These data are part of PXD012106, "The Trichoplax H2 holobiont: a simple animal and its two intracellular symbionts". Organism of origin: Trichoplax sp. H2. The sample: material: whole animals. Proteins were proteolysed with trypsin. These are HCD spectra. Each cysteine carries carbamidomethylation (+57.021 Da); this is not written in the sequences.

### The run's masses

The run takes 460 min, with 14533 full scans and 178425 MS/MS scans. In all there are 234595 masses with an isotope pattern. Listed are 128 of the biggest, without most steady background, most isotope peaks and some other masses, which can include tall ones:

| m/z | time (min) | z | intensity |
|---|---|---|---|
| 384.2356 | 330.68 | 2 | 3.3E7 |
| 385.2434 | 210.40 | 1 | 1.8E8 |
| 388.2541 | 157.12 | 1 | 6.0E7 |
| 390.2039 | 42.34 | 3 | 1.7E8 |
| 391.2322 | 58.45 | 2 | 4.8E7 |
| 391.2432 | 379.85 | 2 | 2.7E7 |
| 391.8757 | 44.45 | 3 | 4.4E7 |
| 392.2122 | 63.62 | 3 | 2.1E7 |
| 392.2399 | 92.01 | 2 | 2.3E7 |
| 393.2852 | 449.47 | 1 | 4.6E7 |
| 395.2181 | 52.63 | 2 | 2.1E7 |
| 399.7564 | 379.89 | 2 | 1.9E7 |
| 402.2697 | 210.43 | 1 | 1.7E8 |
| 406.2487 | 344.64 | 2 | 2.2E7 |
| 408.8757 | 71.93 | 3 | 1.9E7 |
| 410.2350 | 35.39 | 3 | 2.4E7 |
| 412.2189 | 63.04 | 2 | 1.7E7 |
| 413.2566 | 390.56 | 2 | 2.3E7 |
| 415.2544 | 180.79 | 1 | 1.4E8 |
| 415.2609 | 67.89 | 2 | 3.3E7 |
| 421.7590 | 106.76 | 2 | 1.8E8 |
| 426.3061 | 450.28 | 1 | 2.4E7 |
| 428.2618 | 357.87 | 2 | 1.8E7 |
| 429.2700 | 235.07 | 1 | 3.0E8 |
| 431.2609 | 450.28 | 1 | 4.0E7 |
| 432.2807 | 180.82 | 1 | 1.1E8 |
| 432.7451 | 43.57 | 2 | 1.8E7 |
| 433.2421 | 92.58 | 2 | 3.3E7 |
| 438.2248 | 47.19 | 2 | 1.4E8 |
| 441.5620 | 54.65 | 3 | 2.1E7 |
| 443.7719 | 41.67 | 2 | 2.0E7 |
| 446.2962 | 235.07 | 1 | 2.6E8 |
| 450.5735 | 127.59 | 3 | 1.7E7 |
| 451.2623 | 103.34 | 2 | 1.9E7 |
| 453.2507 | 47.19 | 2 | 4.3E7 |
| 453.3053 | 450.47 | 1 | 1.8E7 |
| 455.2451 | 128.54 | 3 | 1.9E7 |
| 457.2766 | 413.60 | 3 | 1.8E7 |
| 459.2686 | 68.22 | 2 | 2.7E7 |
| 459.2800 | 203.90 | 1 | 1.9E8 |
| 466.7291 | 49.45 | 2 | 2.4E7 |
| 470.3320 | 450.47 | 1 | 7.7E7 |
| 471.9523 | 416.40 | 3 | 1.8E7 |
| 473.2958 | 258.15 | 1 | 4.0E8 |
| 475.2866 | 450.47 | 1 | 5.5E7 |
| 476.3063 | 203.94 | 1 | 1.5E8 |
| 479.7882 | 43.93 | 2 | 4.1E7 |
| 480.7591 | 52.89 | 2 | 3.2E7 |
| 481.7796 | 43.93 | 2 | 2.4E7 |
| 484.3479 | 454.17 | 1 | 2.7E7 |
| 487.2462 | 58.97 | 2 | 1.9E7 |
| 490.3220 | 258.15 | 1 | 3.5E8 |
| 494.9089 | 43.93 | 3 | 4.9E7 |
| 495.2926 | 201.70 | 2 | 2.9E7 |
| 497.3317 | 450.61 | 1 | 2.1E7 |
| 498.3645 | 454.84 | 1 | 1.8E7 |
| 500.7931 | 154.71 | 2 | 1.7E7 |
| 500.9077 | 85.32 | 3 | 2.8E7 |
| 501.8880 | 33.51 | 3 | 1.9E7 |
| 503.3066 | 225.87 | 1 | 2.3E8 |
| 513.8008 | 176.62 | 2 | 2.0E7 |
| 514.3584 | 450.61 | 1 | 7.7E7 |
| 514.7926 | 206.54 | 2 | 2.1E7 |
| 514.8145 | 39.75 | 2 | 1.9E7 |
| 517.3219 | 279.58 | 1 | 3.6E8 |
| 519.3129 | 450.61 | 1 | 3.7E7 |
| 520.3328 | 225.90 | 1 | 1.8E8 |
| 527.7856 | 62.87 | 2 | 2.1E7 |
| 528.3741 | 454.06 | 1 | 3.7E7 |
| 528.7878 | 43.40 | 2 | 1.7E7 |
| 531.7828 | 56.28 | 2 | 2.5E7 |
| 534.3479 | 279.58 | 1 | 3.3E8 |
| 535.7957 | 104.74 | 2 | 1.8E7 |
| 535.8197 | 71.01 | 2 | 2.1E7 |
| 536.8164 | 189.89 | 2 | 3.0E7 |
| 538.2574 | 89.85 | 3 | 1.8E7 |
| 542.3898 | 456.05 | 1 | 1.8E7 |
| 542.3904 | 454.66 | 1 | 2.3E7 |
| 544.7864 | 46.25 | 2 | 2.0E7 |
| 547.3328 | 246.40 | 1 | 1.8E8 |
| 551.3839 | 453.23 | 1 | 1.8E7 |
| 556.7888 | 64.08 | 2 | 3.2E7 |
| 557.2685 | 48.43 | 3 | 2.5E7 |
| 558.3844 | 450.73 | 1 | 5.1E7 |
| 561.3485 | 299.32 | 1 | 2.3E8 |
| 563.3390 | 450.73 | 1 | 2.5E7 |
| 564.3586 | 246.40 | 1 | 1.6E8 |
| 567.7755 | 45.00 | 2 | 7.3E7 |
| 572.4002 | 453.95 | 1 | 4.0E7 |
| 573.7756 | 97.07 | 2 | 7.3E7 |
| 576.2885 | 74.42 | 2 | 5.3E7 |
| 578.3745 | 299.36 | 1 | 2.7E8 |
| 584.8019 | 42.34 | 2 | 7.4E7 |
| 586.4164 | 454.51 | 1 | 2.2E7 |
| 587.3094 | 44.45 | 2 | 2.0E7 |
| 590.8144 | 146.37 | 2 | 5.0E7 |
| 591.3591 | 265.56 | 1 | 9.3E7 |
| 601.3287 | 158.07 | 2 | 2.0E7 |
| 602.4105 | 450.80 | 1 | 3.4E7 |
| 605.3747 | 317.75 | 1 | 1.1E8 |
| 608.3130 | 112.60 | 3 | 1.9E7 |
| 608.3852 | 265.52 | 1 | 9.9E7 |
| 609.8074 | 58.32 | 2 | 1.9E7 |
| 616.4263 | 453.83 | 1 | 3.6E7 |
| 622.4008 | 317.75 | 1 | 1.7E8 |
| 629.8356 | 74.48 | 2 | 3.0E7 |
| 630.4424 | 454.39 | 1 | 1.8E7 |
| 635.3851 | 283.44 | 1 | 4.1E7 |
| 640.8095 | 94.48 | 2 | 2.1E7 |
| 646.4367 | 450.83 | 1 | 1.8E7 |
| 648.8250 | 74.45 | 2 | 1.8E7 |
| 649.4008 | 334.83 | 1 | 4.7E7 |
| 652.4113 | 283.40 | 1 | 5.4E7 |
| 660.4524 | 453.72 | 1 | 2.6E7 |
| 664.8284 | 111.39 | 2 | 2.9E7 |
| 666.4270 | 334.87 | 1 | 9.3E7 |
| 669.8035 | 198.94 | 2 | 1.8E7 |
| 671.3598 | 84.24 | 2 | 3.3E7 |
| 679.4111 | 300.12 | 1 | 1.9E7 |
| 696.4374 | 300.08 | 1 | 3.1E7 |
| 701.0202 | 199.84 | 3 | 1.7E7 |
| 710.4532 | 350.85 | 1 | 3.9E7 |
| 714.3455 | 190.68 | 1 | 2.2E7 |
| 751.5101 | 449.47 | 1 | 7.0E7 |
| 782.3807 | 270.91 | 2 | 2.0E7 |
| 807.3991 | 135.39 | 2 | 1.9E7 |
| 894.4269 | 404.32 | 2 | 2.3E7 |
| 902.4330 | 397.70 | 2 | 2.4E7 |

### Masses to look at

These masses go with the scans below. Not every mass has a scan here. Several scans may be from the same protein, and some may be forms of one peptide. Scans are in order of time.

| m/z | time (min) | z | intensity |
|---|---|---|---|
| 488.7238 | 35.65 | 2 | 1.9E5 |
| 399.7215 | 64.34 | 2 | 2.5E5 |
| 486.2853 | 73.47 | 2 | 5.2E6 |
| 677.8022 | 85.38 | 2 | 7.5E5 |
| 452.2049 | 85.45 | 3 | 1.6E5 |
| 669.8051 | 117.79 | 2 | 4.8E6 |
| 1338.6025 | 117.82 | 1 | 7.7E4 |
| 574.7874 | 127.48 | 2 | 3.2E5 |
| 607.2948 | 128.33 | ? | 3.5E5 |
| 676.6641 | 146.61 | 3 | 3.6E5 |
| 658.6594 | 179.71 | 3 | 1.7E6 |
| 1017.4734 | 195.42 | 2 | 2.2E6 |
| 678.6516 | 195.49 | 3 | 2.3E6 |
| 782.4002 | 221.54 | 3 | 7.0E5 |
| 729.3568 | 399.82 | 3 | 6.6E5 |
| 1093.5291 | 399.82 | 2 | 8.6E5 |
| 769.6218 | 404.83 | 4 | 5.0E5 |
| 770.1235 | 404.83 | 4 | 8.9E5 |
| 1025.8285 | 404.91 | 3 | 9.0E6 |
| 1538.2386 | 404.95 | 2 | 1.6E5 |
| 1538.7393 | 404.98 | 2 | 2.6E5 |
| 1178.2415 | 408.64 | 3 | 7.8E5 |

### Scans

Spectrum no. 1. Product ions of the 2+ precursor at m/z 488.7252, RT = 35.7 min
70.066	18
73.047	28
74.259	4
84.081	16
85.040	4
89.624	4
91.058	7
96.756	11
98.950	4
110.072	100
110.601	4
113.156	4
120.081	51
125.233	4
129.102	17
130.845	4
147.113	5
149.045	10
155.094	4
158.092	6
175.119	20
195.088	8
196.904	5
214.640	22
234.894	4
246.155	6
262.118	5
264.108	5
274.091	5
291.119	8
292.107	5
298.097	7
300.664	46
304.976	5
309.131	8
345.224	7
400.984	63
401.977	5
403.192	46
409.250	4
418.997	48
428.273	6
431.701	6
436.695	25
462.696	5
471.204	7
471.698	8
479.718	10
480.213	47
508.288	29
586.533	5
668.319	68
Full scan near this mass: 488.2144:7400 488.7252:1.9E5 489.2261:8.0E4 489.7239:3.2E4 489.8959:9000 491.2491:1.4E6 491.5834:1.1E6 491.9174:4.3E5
What it could be:
1) NGHCYVAR, 0.99
Source protein: MAGUK p55 subfamily member 2 (TRIADDRAFT_63748, B3RRY4, Trichoplax adhaerens)
Matched peaks: 175.119 y1; 246.155 y2; 345.224 y3; 508.288 y4; 668.319 y5; 403.192 y6++; 431.701 y7++; 309.131 b3; 158.092 y1-NH3; 291.119 b3-H2O; 292.107 b3-NH3; 479.718 prec-H2O++; 480.213 prec-NH3++; 195.088 int GH; 298.097 int HC; 110.072 imm. H

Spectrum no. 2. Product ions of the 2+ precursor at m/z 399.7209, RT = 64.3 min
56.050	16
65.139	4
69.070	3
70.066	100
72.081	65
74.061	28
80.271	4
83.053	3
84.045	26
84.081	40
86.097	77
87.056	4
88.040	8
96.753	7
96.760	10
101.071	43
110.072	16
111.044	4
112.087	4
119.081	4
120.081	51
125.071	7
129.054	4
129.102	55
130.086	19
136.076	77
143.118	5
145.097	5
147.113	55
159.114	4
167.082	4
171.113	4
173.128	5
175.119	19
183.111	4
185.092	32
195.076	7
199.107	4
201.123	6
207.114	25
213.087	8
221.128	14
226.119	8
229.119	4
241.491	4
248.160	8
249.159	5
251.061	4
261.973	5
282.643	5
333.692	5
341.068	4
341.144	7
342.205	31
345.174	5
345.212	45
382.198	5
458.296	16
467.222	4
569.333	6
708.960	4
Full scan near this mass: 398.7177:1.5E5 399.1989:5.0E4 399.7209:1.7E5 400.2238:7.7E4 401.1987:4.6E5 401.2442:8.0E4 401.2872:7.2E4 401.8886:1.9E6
What it could be:
1) DPQIPTK, 0.99
Source protein: MAGUK p55 subfamily member 2 (TRIADDRAFT_63748, B3RRY4, Trichoplax adhaerens)
Matched peaks: 147.113 y1; 248.160 y2; 345.212 y3; 458.296 y4; 342.205 y6++; 213.087 b2; 341.144 b3; 129.102 y1-H2O; 130.086 y1-NH3; 569.333 y5-NH3; 333.692 y6-NH3++; 195.076 b2-H2O; 88.040 a1; 185.092 a2; 171.113 int PT-CO; 199.107 int PT; 226.119 int PQ; 70.066 imm. P; 74.061 imm. T; 84.045 imm. Q-NH3; 84.081 imm. K-NH3; 86.097 imm. L/I; 101.071 imm. Q

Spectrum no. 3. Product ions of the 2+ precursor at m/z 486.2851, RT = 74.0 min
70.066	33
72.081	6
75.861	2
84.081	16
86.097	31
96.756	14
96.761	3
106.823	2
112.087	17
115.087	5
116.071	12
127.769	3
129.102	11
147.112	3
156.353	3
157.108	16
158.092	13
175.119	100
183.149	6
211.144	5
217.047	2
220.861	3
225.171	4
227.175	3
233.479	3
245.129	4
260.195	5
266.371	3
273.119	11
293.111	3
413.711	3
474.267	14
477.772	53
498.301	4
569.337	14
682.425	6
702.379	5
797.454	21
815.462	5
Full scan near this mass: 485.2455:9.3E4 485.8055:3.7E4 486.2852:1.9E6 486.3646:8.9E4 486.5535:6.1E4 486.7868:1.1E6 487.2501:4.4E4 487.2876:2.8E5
What it could be:
1) RLVEALDR, 0.99
Source protein: MAGUK p55 subfamily member 2 (TRIADDRAFT_63748, B3RRY4, Trichoplax adhaerens)
Matched peaks: 175.119 y1; 474.267 y4; 702.379 y6; 815.462 y7; 498.301 b4; 569.337 b5; 682.425 b6; 797.454 b7; 157.108 y1-H2O; 158.092 y1-NH3; 273.119 y2-NH3; 477.772 prec-NH3++; 72.081 imm. V; 86.097 imm. L/I; 112.087 imm. R-NH3

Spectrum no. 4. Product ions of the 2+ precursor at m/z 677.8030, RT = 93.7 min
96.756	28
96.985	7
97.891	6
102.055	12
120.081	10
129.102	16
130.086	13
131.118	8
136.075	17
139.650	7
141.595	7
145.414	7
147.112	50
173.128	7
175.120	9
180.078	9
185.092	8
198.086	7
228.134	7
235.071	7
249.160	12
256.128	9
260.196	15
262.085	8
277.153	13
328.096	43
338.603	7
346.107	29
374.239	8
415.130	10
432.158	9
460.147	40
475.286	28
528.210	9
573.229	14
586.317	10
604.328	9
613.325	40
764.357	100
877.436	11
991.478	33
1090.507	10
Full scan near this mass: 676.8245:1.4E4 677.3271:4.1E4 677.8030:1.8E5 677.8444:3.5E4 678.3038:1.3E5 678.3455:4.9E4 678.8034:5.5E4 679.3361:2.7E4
What it could be:
1) ESM(ox)NICETNLK, 0.99
Source protein: MAGUK p55 subfamily member 2 (TRIADDRAFT_63748, B3RRY4, Trichoplax adhaerens)
Matched peaks: 147.112 y1; 260.196 y2; 374.239 y3; 475.286 y4; 604.328 y5; 764.357 y6; 877.436 y7; 991.478 y8; 129.102 y1-H2O; 130.086 y1-NH3; 586.317 y5-H2O; 346.107 b3-H2O; 460.147 b4-H2O; 573.229 b5-H2O; 102.055 a1; 228.134 int NI; 262.085 int M(ox)N

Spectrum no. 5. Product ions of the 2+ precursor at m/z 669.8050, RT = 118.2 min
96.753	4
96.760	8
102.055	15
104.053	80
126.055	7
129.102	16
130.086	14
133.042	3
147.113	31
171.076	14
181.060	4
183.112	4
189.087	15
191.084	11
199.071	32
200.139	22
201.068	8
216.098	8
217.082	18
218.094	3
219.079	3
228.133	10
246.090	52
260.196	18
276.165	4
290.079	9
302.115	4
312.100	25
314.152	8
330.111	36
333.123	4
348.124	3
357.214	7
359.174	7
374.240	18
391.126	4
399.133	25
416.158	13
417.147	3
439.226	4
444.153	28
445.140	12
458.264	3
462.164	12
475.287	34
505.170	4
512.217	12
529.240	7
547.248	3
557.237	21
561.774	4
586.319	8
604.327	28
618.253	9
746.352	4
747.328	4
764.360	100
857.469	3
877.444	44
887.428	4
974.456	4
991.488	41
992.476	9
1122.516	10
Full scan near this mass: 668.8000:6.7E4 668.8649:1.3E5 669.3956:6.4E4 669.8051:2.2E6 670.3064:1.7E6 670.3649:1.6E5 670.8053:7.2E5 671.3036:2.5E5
Compared with scan 4, the neutral mass is about 16.00 Da lighter. Shared peaks include scan 4's y1, y2, y3, y4, y5, y6, y7 and y8.
What it could be:
1) ESMNICETNLK, 0.99
Source protein: MAGUK p55 subfamily member 2 (TRIADDRAFT_63748, B3RRY4, Trichoplax adhaerens)
Matched peaks: 147.113 y1; 260.196 y2; 374.240 y3; 475.287 y4; 604.327 y5; 764.360 y6; 877.444 y7; 439.226 y7++; 991.488 y8; 217.082 b2; 348.124 b3; 462.164 b4; 129.102 y1-H2O; 130.086 y1-NH3; 357.214 y3-NH3; 458.264 y4-NH3; 586.319 y5-H2O; 746.352 y6-H2O; 747.328 y6-NH3; 974.456 y8-NH3; 199.071 b2-H2O; 330.111 b3-H2O; 444.153 b4-H2O; 445.140 b4-NH3; 557.237 b5-H2O; 102.055 a1; 189.087 a2; 191.084 int SM-CO; 200.139 int NI-CO; 201.068 int SM-H2O; 216.098 int TN; 218.094 int MN-CO; 219.079 int SM; 228.133 int NI; 246.090 int MN; 290.079 int CE; 333.123 int SMN; 359.174 int MNI; 391.126 int CET; 505.170 int CETN; 104.053 imm. M; 133.042 imm. C(cam)

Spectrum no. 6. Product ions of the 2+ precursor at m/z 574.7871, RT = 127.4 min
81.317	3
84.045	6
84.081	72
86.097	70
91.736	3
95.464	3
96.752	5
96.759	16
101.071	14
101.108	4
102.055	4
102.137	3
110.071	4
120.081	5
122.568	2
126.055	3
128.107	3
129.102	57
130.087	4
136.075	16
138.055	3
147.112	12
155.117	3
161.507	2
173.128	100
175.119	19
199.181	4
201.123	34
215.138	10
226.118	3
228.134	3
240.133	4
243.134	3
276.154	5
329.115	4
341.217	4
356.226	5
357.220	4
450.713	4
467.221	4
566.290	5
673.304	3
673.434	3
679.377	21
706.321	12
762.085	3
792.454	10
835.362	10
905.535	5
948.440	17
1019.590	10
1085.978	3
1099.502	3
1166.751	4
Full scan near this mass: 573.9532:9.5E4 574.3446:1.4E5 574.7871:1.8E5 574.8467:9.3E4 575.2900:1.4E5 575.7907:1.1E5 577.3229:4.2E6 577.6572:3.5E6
What it could be:
1) TVLESLDDEK, 0.99
Source protein: MAGUK p55 subfamily member 2 (TRIADDRAFT_63748, B3RRY4, Trichoplax adhaerens)
Matched peaks: 147.112 y1; 276.154 y2; 706.321 y6; 835.362 y7; 948.440 y8; 201.123 b2; 129.102 y1-H2O; 130.087 y1-NH3; 173.128 a2; 215.138 int LE-CO; 243.134 int LE; 84.045 imm. E-H2O; 84.081 imm. K-NH3; 86.097 imm. L/I; 101.108 imm. K; 102.055 imm. E

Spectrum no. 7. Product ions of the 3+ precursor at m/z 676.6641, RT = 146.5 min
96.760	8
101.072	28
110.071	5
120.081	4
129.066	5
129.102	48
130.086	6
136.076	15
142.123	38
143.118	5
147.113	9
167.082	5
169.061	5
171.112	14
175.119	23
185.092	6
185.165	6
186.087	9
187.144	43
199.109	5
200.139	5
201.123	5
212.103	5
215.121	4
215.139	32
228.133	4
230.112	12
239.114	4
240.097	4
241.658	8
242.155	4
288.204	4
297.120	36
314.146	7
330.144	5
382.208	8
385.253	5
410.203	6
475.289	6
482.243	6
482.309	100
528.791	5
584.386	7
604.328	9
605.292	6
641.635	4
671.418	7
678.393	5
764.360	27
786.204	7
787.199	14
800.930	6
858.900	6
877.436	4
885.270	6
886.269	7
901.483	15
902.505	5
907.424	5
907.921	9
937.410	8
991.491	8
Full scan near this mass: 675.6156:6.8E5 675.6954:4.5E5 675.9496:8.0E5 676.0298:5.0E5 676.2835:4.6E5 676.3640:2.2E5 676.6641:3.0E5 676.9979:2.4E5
Relative to scan 5, this peptide measures about 689.38 Da heavier. Shared peaks include that scan's y1, y4, y5, y6, y7 and y8.
What it could be:
1) ITPSYKESMNICETNLK, 0.99
Source protein: MAGUK p55 subfamily member 2 (TRIADDRAFT_63748, B3RRY4, Trichoplax adhaerens)
Matched peaks: 147.113 y1; 475.289 y4; 604.328 y5; 764.360 y6; 877.436 y7; 991.491 y8; 605.292 y10++; 858.900 y14++; 907.424 y15++; 215.139 b2; 129.102 y1-H2O; 130.086 y1-NH3; 187.144 a2; 136.076 imm. Y; 907.921 y15++ iso1

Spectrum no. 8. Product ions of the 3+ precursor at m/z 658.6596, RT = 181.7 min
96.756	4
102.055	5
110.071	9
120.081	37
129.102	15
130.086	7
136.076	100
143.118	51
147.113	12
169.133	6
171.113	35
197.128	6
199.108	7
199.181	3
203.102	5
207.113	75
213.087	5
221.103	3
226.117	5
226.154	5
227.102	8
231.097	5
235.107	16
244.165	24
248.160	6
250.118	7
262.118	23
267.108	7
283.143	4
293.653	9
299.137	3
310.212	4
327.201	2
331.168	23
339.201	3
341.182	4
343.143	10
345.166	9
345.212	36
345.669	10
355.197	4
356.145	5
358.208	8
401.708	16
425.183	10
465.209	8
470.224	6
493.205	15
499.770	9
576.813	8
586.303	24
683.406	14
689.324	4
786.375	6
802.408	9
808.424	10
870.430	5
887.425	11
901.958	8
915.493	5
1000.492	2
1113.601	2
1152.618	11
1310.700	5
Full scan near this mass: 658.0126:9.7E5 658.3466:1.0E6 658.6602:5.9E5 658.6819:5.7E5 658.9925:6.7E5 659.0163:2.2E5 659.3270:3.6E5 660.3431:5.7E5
Against scan 2, this peptide measures about 1175.53 Da heavier. Recurring here: that scan's y1, y2 and y3.
What it could be:
1) AYFNYYPEKDPQIPTK, 0.90
Source protein: MAGUK p55 subfamily member 2 (TRIADDRAFT_63748, B3RRY4, Trichoplax adhaerens)
Matched peaks: 147.113 y1; 248.160 y2; 345.212 y3; 683.406 y6; 1152.618 y10; 576.813 y10++; 870.430 y14++; 235.107 b2; 129.102 y1-H2O; 130.086 y1-NH3; 327.201 y3-H2O; 207.113 a2; 171.113 int PT-CO; 199.108 int PT; 213.087 int DP; 226.117 int PQ; 227.102 int PE; 262.118 int FN; 339.201 int PQI; 341.182 int KDP; 355.197 int PEK; 425.183 int YFN; 470.224 int PEKD; 102.055 imm. E; 120.081 imm. F; 136.076 imm. Y

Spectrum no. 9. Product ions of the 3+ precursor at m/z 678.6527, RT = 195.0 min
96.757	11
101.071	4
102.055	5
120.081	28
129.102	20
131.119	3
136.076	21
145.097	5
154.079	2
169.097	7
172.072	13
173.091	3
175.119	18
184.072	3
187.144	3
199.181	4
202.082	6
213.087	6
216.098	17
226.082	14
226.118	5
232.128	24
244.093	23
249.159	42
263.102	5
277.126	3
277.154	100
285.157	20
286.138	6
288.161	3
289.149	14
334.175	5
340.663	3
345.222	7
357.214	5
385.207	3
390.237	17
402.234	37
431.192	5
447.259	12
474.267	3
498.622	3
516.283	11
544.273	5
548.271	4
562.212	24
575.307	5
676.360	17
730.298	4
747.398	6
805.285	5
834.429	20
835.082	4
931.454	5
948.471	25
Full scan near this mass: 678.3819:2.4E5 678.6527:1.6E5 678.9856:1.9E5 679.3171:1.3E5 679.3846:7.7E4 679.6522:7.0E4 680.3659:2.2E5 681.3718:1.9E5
What it could be:
1) NEPDSFDPAINSATTEAVR, 0.99
Source protein: MAGUK p55 subfamily member 2 (TRIADDRAFT_63748, B3RRY4, Trichoplax adhaerens)
Matched peaks: 175.119 y1; 345.222 y3; 474.267 y4; 575.307 y5; 288.161 y5++; 676.360 y6; 747.398 y7; 834.429 y8; 948.471 y9; 244.093 b2; 931.454 y9-NH3; 226.082 b2-H2O; 216.098 a2; 431.192 int FDPA; 562.212 int PDSFD; 102.055 imm. E; 120.081 imm. F

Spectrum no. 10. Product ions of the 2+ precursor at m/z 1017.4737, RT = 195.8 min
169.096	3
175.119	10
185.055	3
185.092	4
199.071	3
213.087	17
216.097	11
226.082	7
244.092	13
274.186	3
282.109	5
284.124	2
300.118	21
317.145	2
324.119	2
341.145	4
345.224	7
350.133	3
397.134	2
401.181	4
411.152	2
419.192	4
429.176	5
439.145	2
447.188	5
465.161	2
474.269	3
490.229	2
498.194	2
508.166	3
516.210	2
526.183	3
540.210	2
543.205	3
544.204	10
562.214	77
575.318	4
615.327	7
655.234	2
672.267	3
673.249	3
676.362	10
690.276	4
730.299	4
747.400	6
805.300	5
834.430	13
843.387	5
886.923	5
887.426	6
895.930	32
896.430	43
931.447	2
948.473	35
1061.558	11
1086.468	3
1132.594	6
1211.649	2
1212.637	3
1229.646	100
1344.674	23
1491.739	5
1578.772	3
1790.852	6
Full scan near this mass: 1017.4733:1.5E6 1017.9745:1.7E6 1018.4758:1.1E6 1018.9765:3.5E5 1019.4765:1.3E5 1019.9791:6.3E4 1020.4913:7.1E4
Same neutral mass as scan 9, in a different charge state. The peaks in common include that scan's y1, y3, y4, y5, y6, y7, y8 and y9.
What it could be:
1) NEPDSFDPAINSATTEAVR, 0.99
Source protein: MAGUK p55 subfamily member 2 (TRIADDRAFT_63748, B3RRY4, Trichoplax adhaerens)
Matched peaks: 175.119 y1; 274.186 y2; 345.224 y3; 474.269 y4; 575.318 y5; 676.362 y6; 747.400 y7; 834.430 y8; 948.473 y9; 1061.558 y10; 1132.594 y11; 1229.646 y12; 615.327 y12++; 1344.674 y13; 1491.739 y14; 1578.772 y15; 1790.852 y17; 895.930 y17++; 244.092 b2; 341.145 b3; 543.205 b5; 690.276 b6; 805.300 b7; 1086.468 b10; 931.447 y9-NH3; 886.923 y17-H2O++; 226.082 b2-H2O; 324.119 b3-NH3; 439.145 b4-NH3; 672.267 b6-H2O; 673.249 b6-NH3; 216.097 a2; 169.096 int PA; 185.092 int PD-CO; 213.087 int PD; 282.109 int PDS-H2O; 284.124 int DPA; 300.118 int PDS; 350.133 int DSF; 447.188 int PDSF; 465.161 int DSFD; 562.214 int PDSFD; 887.426 y17-H2O++ iso1; 896.430 y17++ iso1

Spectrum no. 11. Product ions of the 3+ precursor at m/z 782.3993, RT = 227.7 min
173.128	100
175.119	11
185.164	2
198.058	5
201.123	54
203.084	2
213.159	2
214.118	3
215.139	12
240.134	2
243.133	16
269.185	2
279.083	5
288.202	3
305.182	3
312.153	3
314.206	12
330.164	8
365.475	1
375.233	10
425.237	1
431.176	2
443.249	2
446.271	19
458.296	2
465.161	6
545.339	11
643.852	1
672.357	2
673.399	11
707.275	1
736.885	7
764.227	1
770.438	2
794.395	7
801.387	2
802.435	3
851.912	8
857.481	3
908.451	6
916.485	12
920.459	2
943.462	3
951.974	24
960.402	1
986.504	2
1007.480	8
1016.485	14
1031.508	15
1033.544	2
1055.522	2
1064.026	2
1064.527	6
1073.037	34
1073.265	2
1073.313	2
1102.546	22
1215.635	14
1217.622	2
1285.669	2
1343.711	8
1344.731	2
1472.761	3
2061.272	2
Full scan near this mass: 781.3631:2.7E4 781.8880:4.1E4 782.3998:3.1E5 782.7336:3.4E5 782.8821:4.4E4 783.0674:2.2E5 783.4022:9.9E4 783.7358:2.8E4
Relative to scan 6, this peptide measures about 1196.62 Da heavier. Recurring here: that scan's b2. Shifted by that mass: that scan's y1 to 1343.711 (y12 here), y2 to 1472.761 (y13 here).
What it could be:
1) TVLESLDDEKLADNEQVASLR, 0.99
Source protein: MAGUK p55 subfamily member 2 (TRIADDRAFT_63748, B3RRY4, Trichoplax adhaerens)
Matched peaks: 175.119 y1; 288.202 y2; 375.233 y3; 446.271 y4; 545.339 y5; 673.399 y6; 802.435 y7; 916.485 y8; 1031.508 y9; 1102.546 y10; 1215.635 y11; 1343.711 y12; 672.357 y12++; 1472.761 y13; 736.885 y13++; 794.395 y14++; 851.912 y15++; 908.451 y16++; 951.974 y17++; 1016.485 y18++; 1073.037 y19++; 201.123 b2; 314.206 b3; 443.249 b4; 943.462 y17-NH3++; 1007.480 y18-H2O++; 1064.026 y19-H2O++; 1064.527 y19-NH3++; 425.237 b4-H2O; 173.128 a2; 185.164 int VL-CO; 213.159 int VL; 215.139 int LE-CO; 243.133 int LE; 312.153 int LES-H2O; 330.164 int LES; 431.176 int SLDD

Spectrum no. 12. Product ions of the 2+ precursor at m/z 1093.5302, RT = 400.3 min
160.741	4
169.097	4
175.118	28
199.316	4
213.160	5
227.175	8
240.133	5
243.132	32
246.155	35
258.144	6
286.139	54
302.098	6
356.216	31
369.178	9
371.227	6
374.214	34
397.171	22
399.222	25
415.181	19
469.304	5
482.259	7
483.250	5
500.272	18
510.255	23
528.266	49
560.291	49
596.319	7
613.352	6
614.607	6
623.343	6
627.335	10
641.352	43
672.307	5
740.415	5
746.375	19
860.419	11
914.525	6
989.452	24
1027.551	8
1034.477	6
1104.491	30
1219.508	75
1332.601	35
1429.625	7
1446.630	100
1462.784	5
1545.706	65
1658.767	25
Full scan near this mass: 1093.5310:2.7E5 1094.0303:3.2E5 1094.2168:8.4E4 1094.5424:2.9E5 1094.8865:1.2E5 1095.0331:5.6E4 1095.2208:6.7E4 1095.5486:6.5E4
What it could be:
1) GDILEIVNLDDENWWQAR, 0.99
Source protein: MAGUK p55 subfamily member 2 (TRIADDRAFT_63748, B3RRY4, Trichoplax adhaerens)
Matched peaks: 175.118 y1; 246.155 y2; 374.214 y3; 560.291 y4; 746.375 y5; 860.419 y6; 989.452 y7; 1104.491 y8; 1219.508 y9; 1332.601 y10; 1446.630 y11; 1545.706 y12; 1658.767 y13; 286.139 b3; 399.222 b4; 528.266 b5; 641.352 b6; 740.415 b7; 1429.625 y11-NH3; 510.255 b5-H2O; 623.343 b6-H2O; 258.144 a3; 371.227 a4; 500.272 a5; 613.352 a6; 213.160 int IV; 227.175 int IL; 243.132 int LE; 356.216 int ILE; 469.304 int ILEI

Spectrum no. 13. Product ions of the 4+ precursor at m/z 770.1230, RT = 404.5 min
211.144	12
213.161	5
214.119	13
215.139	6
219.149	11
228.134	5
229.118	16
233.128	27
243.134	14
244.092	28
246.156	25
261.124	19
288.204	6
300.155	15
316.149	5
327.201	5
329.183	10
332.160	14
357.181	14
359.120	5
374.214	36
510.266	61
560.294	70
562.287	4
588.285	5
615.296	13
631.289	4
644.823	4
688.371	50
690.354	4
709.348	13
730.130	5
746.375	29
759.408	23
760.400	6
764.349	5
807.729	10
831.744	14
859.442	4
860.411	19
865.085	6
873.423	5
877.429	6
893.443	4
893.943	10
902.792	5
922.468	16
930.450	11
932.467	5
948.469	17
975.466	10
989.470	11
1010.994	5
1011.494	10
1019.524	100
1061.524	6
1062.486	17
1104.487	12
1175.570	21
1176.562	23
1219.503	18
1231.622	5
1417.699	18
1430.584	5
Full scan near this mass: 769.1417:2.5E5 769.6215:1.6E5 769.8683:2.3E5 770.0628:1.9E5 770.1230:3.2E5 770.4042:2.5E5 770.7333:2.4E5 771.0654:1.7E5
What it could be:
1) DAGLEFEKGDILEIVNLDDENWWQAR isolated at M+2, 0.95
2) DAGLEFEKGDILEIVN(deam)LDDENWWQAR isolated at M+1, 0.05
Either deamidation, or the instrument picked a heavier isotope.
Source protein: MAGUK p55 subfamily member 2 (TRIADDRAFT_63748, B3RRY4, Trichoplax adhaerens)
Matched peaks, taking the likeliest candidate: 246.156 y2; 374.214 y3; 560.294 y4; 746.375 y5; 860.411 y6; 989.470 y7; 1104.487 y8; 1219.503 y9; 244.092 b3; 357.181 b4; 1062.486 b10; 1175.570 b11; 588.285 b11++; 644.823 b12++; 1417.699 b13; 709.348 b13++; 764.349 y12-H2O++; 329.183 a4; 300.155 int GLE; 327.201 int IVN; 359.120 int DEN

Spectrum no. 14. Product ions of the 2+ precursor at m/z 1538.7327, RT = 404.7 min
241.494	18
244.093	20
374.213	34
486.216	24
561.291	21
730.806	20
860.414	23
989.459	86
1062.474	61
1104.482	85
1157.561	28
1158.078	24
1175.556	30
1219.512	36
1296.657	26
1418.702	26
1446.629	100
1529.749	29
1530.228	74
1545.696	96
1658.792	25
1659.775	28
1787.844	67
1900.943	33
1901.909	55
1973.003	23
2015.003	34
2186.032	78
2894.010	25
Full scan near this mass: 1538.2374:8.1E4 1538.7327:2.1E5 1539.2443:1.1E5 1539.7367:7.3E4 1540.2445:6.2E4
What it could be:
1) DAGLEFEKGDILEIVNLDDENWWQAR isolated at M+1, 0.99
Source protein: MAGUK p55 subfamily member 2 (TRIADDRAFT_63748, B3RRY4, Trichoplax adhaerens)
Matched peaks: 374.213 y3; 860.414 y6; 989.459 y7; 1104.482 y8; 1219.512 y9; 1446.629 y11; 1545.696 y12; 1658.792 y13; 1787.844 y14; 1900.943 y15; 2186.032 y18; 1157.561 y19++; 244.093 b3; 486.216 b5; 1062.474 b10; 1175.556 b11

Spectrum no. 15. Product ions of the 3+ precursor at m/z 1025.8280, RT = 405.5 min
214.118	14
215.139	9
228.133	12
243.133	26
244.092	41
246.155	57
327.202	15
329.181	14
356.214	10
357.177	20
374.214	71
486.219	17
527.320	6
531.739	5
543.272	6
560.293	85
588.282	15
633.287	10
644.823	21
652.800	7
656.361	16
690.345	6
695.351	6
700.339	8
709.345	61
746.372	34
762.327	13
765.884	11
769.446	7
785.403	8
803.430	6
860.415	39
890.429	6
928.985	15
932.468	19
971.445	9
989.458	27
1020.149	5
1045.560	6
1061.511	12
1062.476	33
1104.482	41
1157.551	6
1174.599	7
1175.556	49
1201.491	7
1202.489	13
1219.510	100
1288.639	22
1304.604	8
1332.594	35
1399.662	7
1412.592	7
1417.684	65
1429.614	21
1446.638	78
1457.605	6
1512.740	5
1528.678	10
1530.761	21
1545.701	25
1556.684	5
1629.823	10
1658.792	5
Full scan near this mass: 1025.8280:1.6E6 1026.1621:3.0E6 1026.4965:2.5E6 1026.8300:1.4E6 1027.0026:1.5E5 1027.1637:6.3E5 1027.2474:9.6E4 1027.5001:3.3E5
Compared with scan 12, the neutral mass is about 889.42 Da heavier. The peaks in common include scan 12's y6, y7, y8, y9, y10, y11, y12 and y13. Moved by the same mass: scan 12's b3 to 1175.556 (b11 here), b4 to 1288.639 (b12 here), b5 to 1417.684 (b13 here), b6 to 1530.761 (b14 here), b7 to 1629.823 (b15 here).
What it could be:
1) DAGLEFEKGDILEIVNLDDENWWQAR, 0.99
Source protein: MAGUK p55 subfamily member 2 (TRIADDRAFT_63748, B3RRY4, Trichoplax adhaerens)
Matched peaks: 246.155 y2; 374.214 y3; 560.293 y4; 746.372 y5; 860.415 y6; 989.458 y7; 1104.482 y8; 1219.510 y9; 1332.594 y10; 1446.638 y11; 1545.701 y12; 1658.792 y13; 244.092 b3; 357.177 b4; 486.219 b5; 633.287 b6; 762.327 b7; 890.429 b8; 1062.476 b10; 531.739 b10++; 1175.556 b11; 588.282 b11++; 1288.639 b12; 644.823 b12++; 1417.684 b13; 709.345 b13++; 1530.761 b14; 765.884 b14++; 1629.823 b15; 928.985 b17++; 971.445 y7-H2O; 1201.491 y9-H2O; 1202.489 y9-NH3; 1429.614 y11-NH3; 1528.678 y12-NH3; 1157.551 b11-H2O; 1399.662 b13-H2O; 700.339 b13-H2O++; 329.181 a4; 1020.149 prec-NH3+++; 214.118 int VN; 215.139 int LE-CO; 228.133 int NL; 243.133 int LE; 327.202 int IVN; 356.214 int ILE

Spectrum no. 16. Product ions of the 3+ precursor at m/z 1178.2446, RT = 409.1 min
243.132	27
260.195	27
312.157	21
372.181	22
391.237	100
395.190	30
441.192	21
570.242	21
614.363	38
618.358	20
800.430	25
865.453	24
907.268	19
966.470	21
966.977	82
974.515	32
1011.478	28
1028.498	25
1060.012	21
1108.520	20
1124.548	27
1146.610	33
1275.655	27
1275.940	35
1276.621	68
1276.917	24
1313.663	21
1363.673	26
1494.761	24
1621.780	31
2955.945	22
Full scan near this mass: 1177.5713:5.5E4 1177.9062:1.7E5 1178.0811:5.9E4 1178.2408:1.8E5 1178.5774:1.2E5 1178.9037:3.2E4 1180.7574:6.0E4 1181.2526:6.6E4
What it could be:
1) NNTETLQQVLSELEPDVEESETANELNIMLK isolated at M+2, 0.90
Source protein: MAGUK p55 subfamily member 2 (TRIADDRAFT_63748, B3RRY4, Trichoplax adhaerens)
Matched peaks: 260.195 y2; 391.237 y3; 618.358 y5; 974.515 y8; 1146.610 y10; 1275.655 y11; 966.470 y17++; 1028.498 b9; 1011.478 b9-NH3; 1124.548 b10-NH3; 966.977 y17++ iso1

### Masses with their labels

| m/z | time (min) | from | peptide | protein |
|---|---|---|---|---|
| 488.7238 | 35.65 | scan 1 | NGHCYVAR | MAGUK p55 subfamily member 2 (B3RRY4) |
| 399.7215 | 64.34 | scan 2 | DPQIPTK | MAGUK p55 subfamily member 2 (B3RRY4) |
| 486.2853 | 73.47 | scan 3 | RLVEALDR | MAGUK p55 subfamily member 2 (B3RRY4) |
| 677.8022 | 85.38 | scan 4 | ESM(ox)NICETNLK | MAGUK p55 subfamily member 2 (B3RRY4) |
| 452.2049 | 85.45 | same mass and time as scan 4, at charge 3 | ESM(ox)NICETNLK | MAGUK p55 subfamily member 2 (B3RRY4) |
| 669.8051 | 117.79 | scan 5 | ESMNICETNLK | MAGUK p55 subfamily member 2 (B3RRY4) |
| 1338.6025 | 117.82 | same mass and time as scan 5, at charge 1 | ESMNICETNLK | MAGUK p55 subfamily member 2 (B3RRY4) |
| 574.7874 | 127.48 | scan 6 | TVLESLDDEK | MAGUK p55 subfamily member 2 (B3RRY4) |
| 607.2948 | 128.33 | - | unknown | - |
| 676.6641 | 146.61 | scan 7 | ITPSYKESMNICETNLK | MAGUK p55 subfamily member 2 (B3RRY4) |
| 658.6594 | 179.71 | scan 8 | AYFNYYPEKDPQIPTK | MAGUK p55 subfamily member 2 (B3RRY4) |
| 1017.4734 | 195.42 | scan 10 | NEPDSFDPAINSATTEAVR | MAGUK p55 subfamily member 2 (B3RRY4) |
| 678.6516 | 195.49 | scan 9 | NEPDSFDPAINSATTEAVR | MAGUK p55 subfamily member 2 (B3RRY4) |
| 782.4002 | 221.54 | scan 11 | TVLESLDDEKLADNEQVASLR | MAGUK p55 subfamily member 2 (B3RRY4) |
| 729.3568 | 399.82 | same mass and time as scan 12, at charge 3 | GDILEIVNLDDENWWQAR | MAGUK p55 subfamily member 2 (B3RRY4) |
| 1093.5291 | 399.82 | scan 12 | GDILEIVNLDDENWWQAR | MAGUK p55 subfamily member 2 (B3RRY4) |
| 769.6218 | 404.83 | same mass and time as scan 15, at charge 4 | DAGLEFEKGDILEIVNLDDENWWQAR | MAGUK p55 subfamily member 2 (B3RRY4) |
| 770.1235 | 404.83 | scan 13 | DAGLEFEKGDILEIVNLDDENWWQAR isolated at M+2 | MAGUK p55 subfamily member 2 (B3RRY4) |
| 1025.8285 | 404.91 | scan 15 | DAGLEFEKGDILEIVNLDDENWWQAR | MAGUK p55 subfamily member 2 (B3RRY4) |
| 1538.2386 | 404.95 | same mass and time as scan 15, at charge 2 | DAGLEFEKGDILEIVNLDDENWWQAR | MAGUK p55 subfamily member 2 (B3RRY4) |
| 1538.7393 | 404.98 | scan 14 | DAGLEFEKGDILEIVNLDDENWWQAR isolated at M+1 | MAGUK p55 subfamily member 2 (B3RRY4) |
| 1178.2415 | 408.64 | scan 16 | NNTETLQQVLSELEPDVEESETANELNIMLK isolated at M+2 | MAGUK p55 subfamily member 2 (B3RRY4) |

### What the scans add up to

- Scans 1, 2, 3, 4, 5, 6, 7, 8, 9, 10, 11, 12, 13, 14, 15 and 16: 12 peptides of MAGUK p55 subfamily member 2 (TRIADDRAFT_63748, B3RRY4, Trichoplax adhaerens). These scans cover residues 35-55, 84-114, 120-127, 135-153, 173-180 and 228-286 of its 557 residues.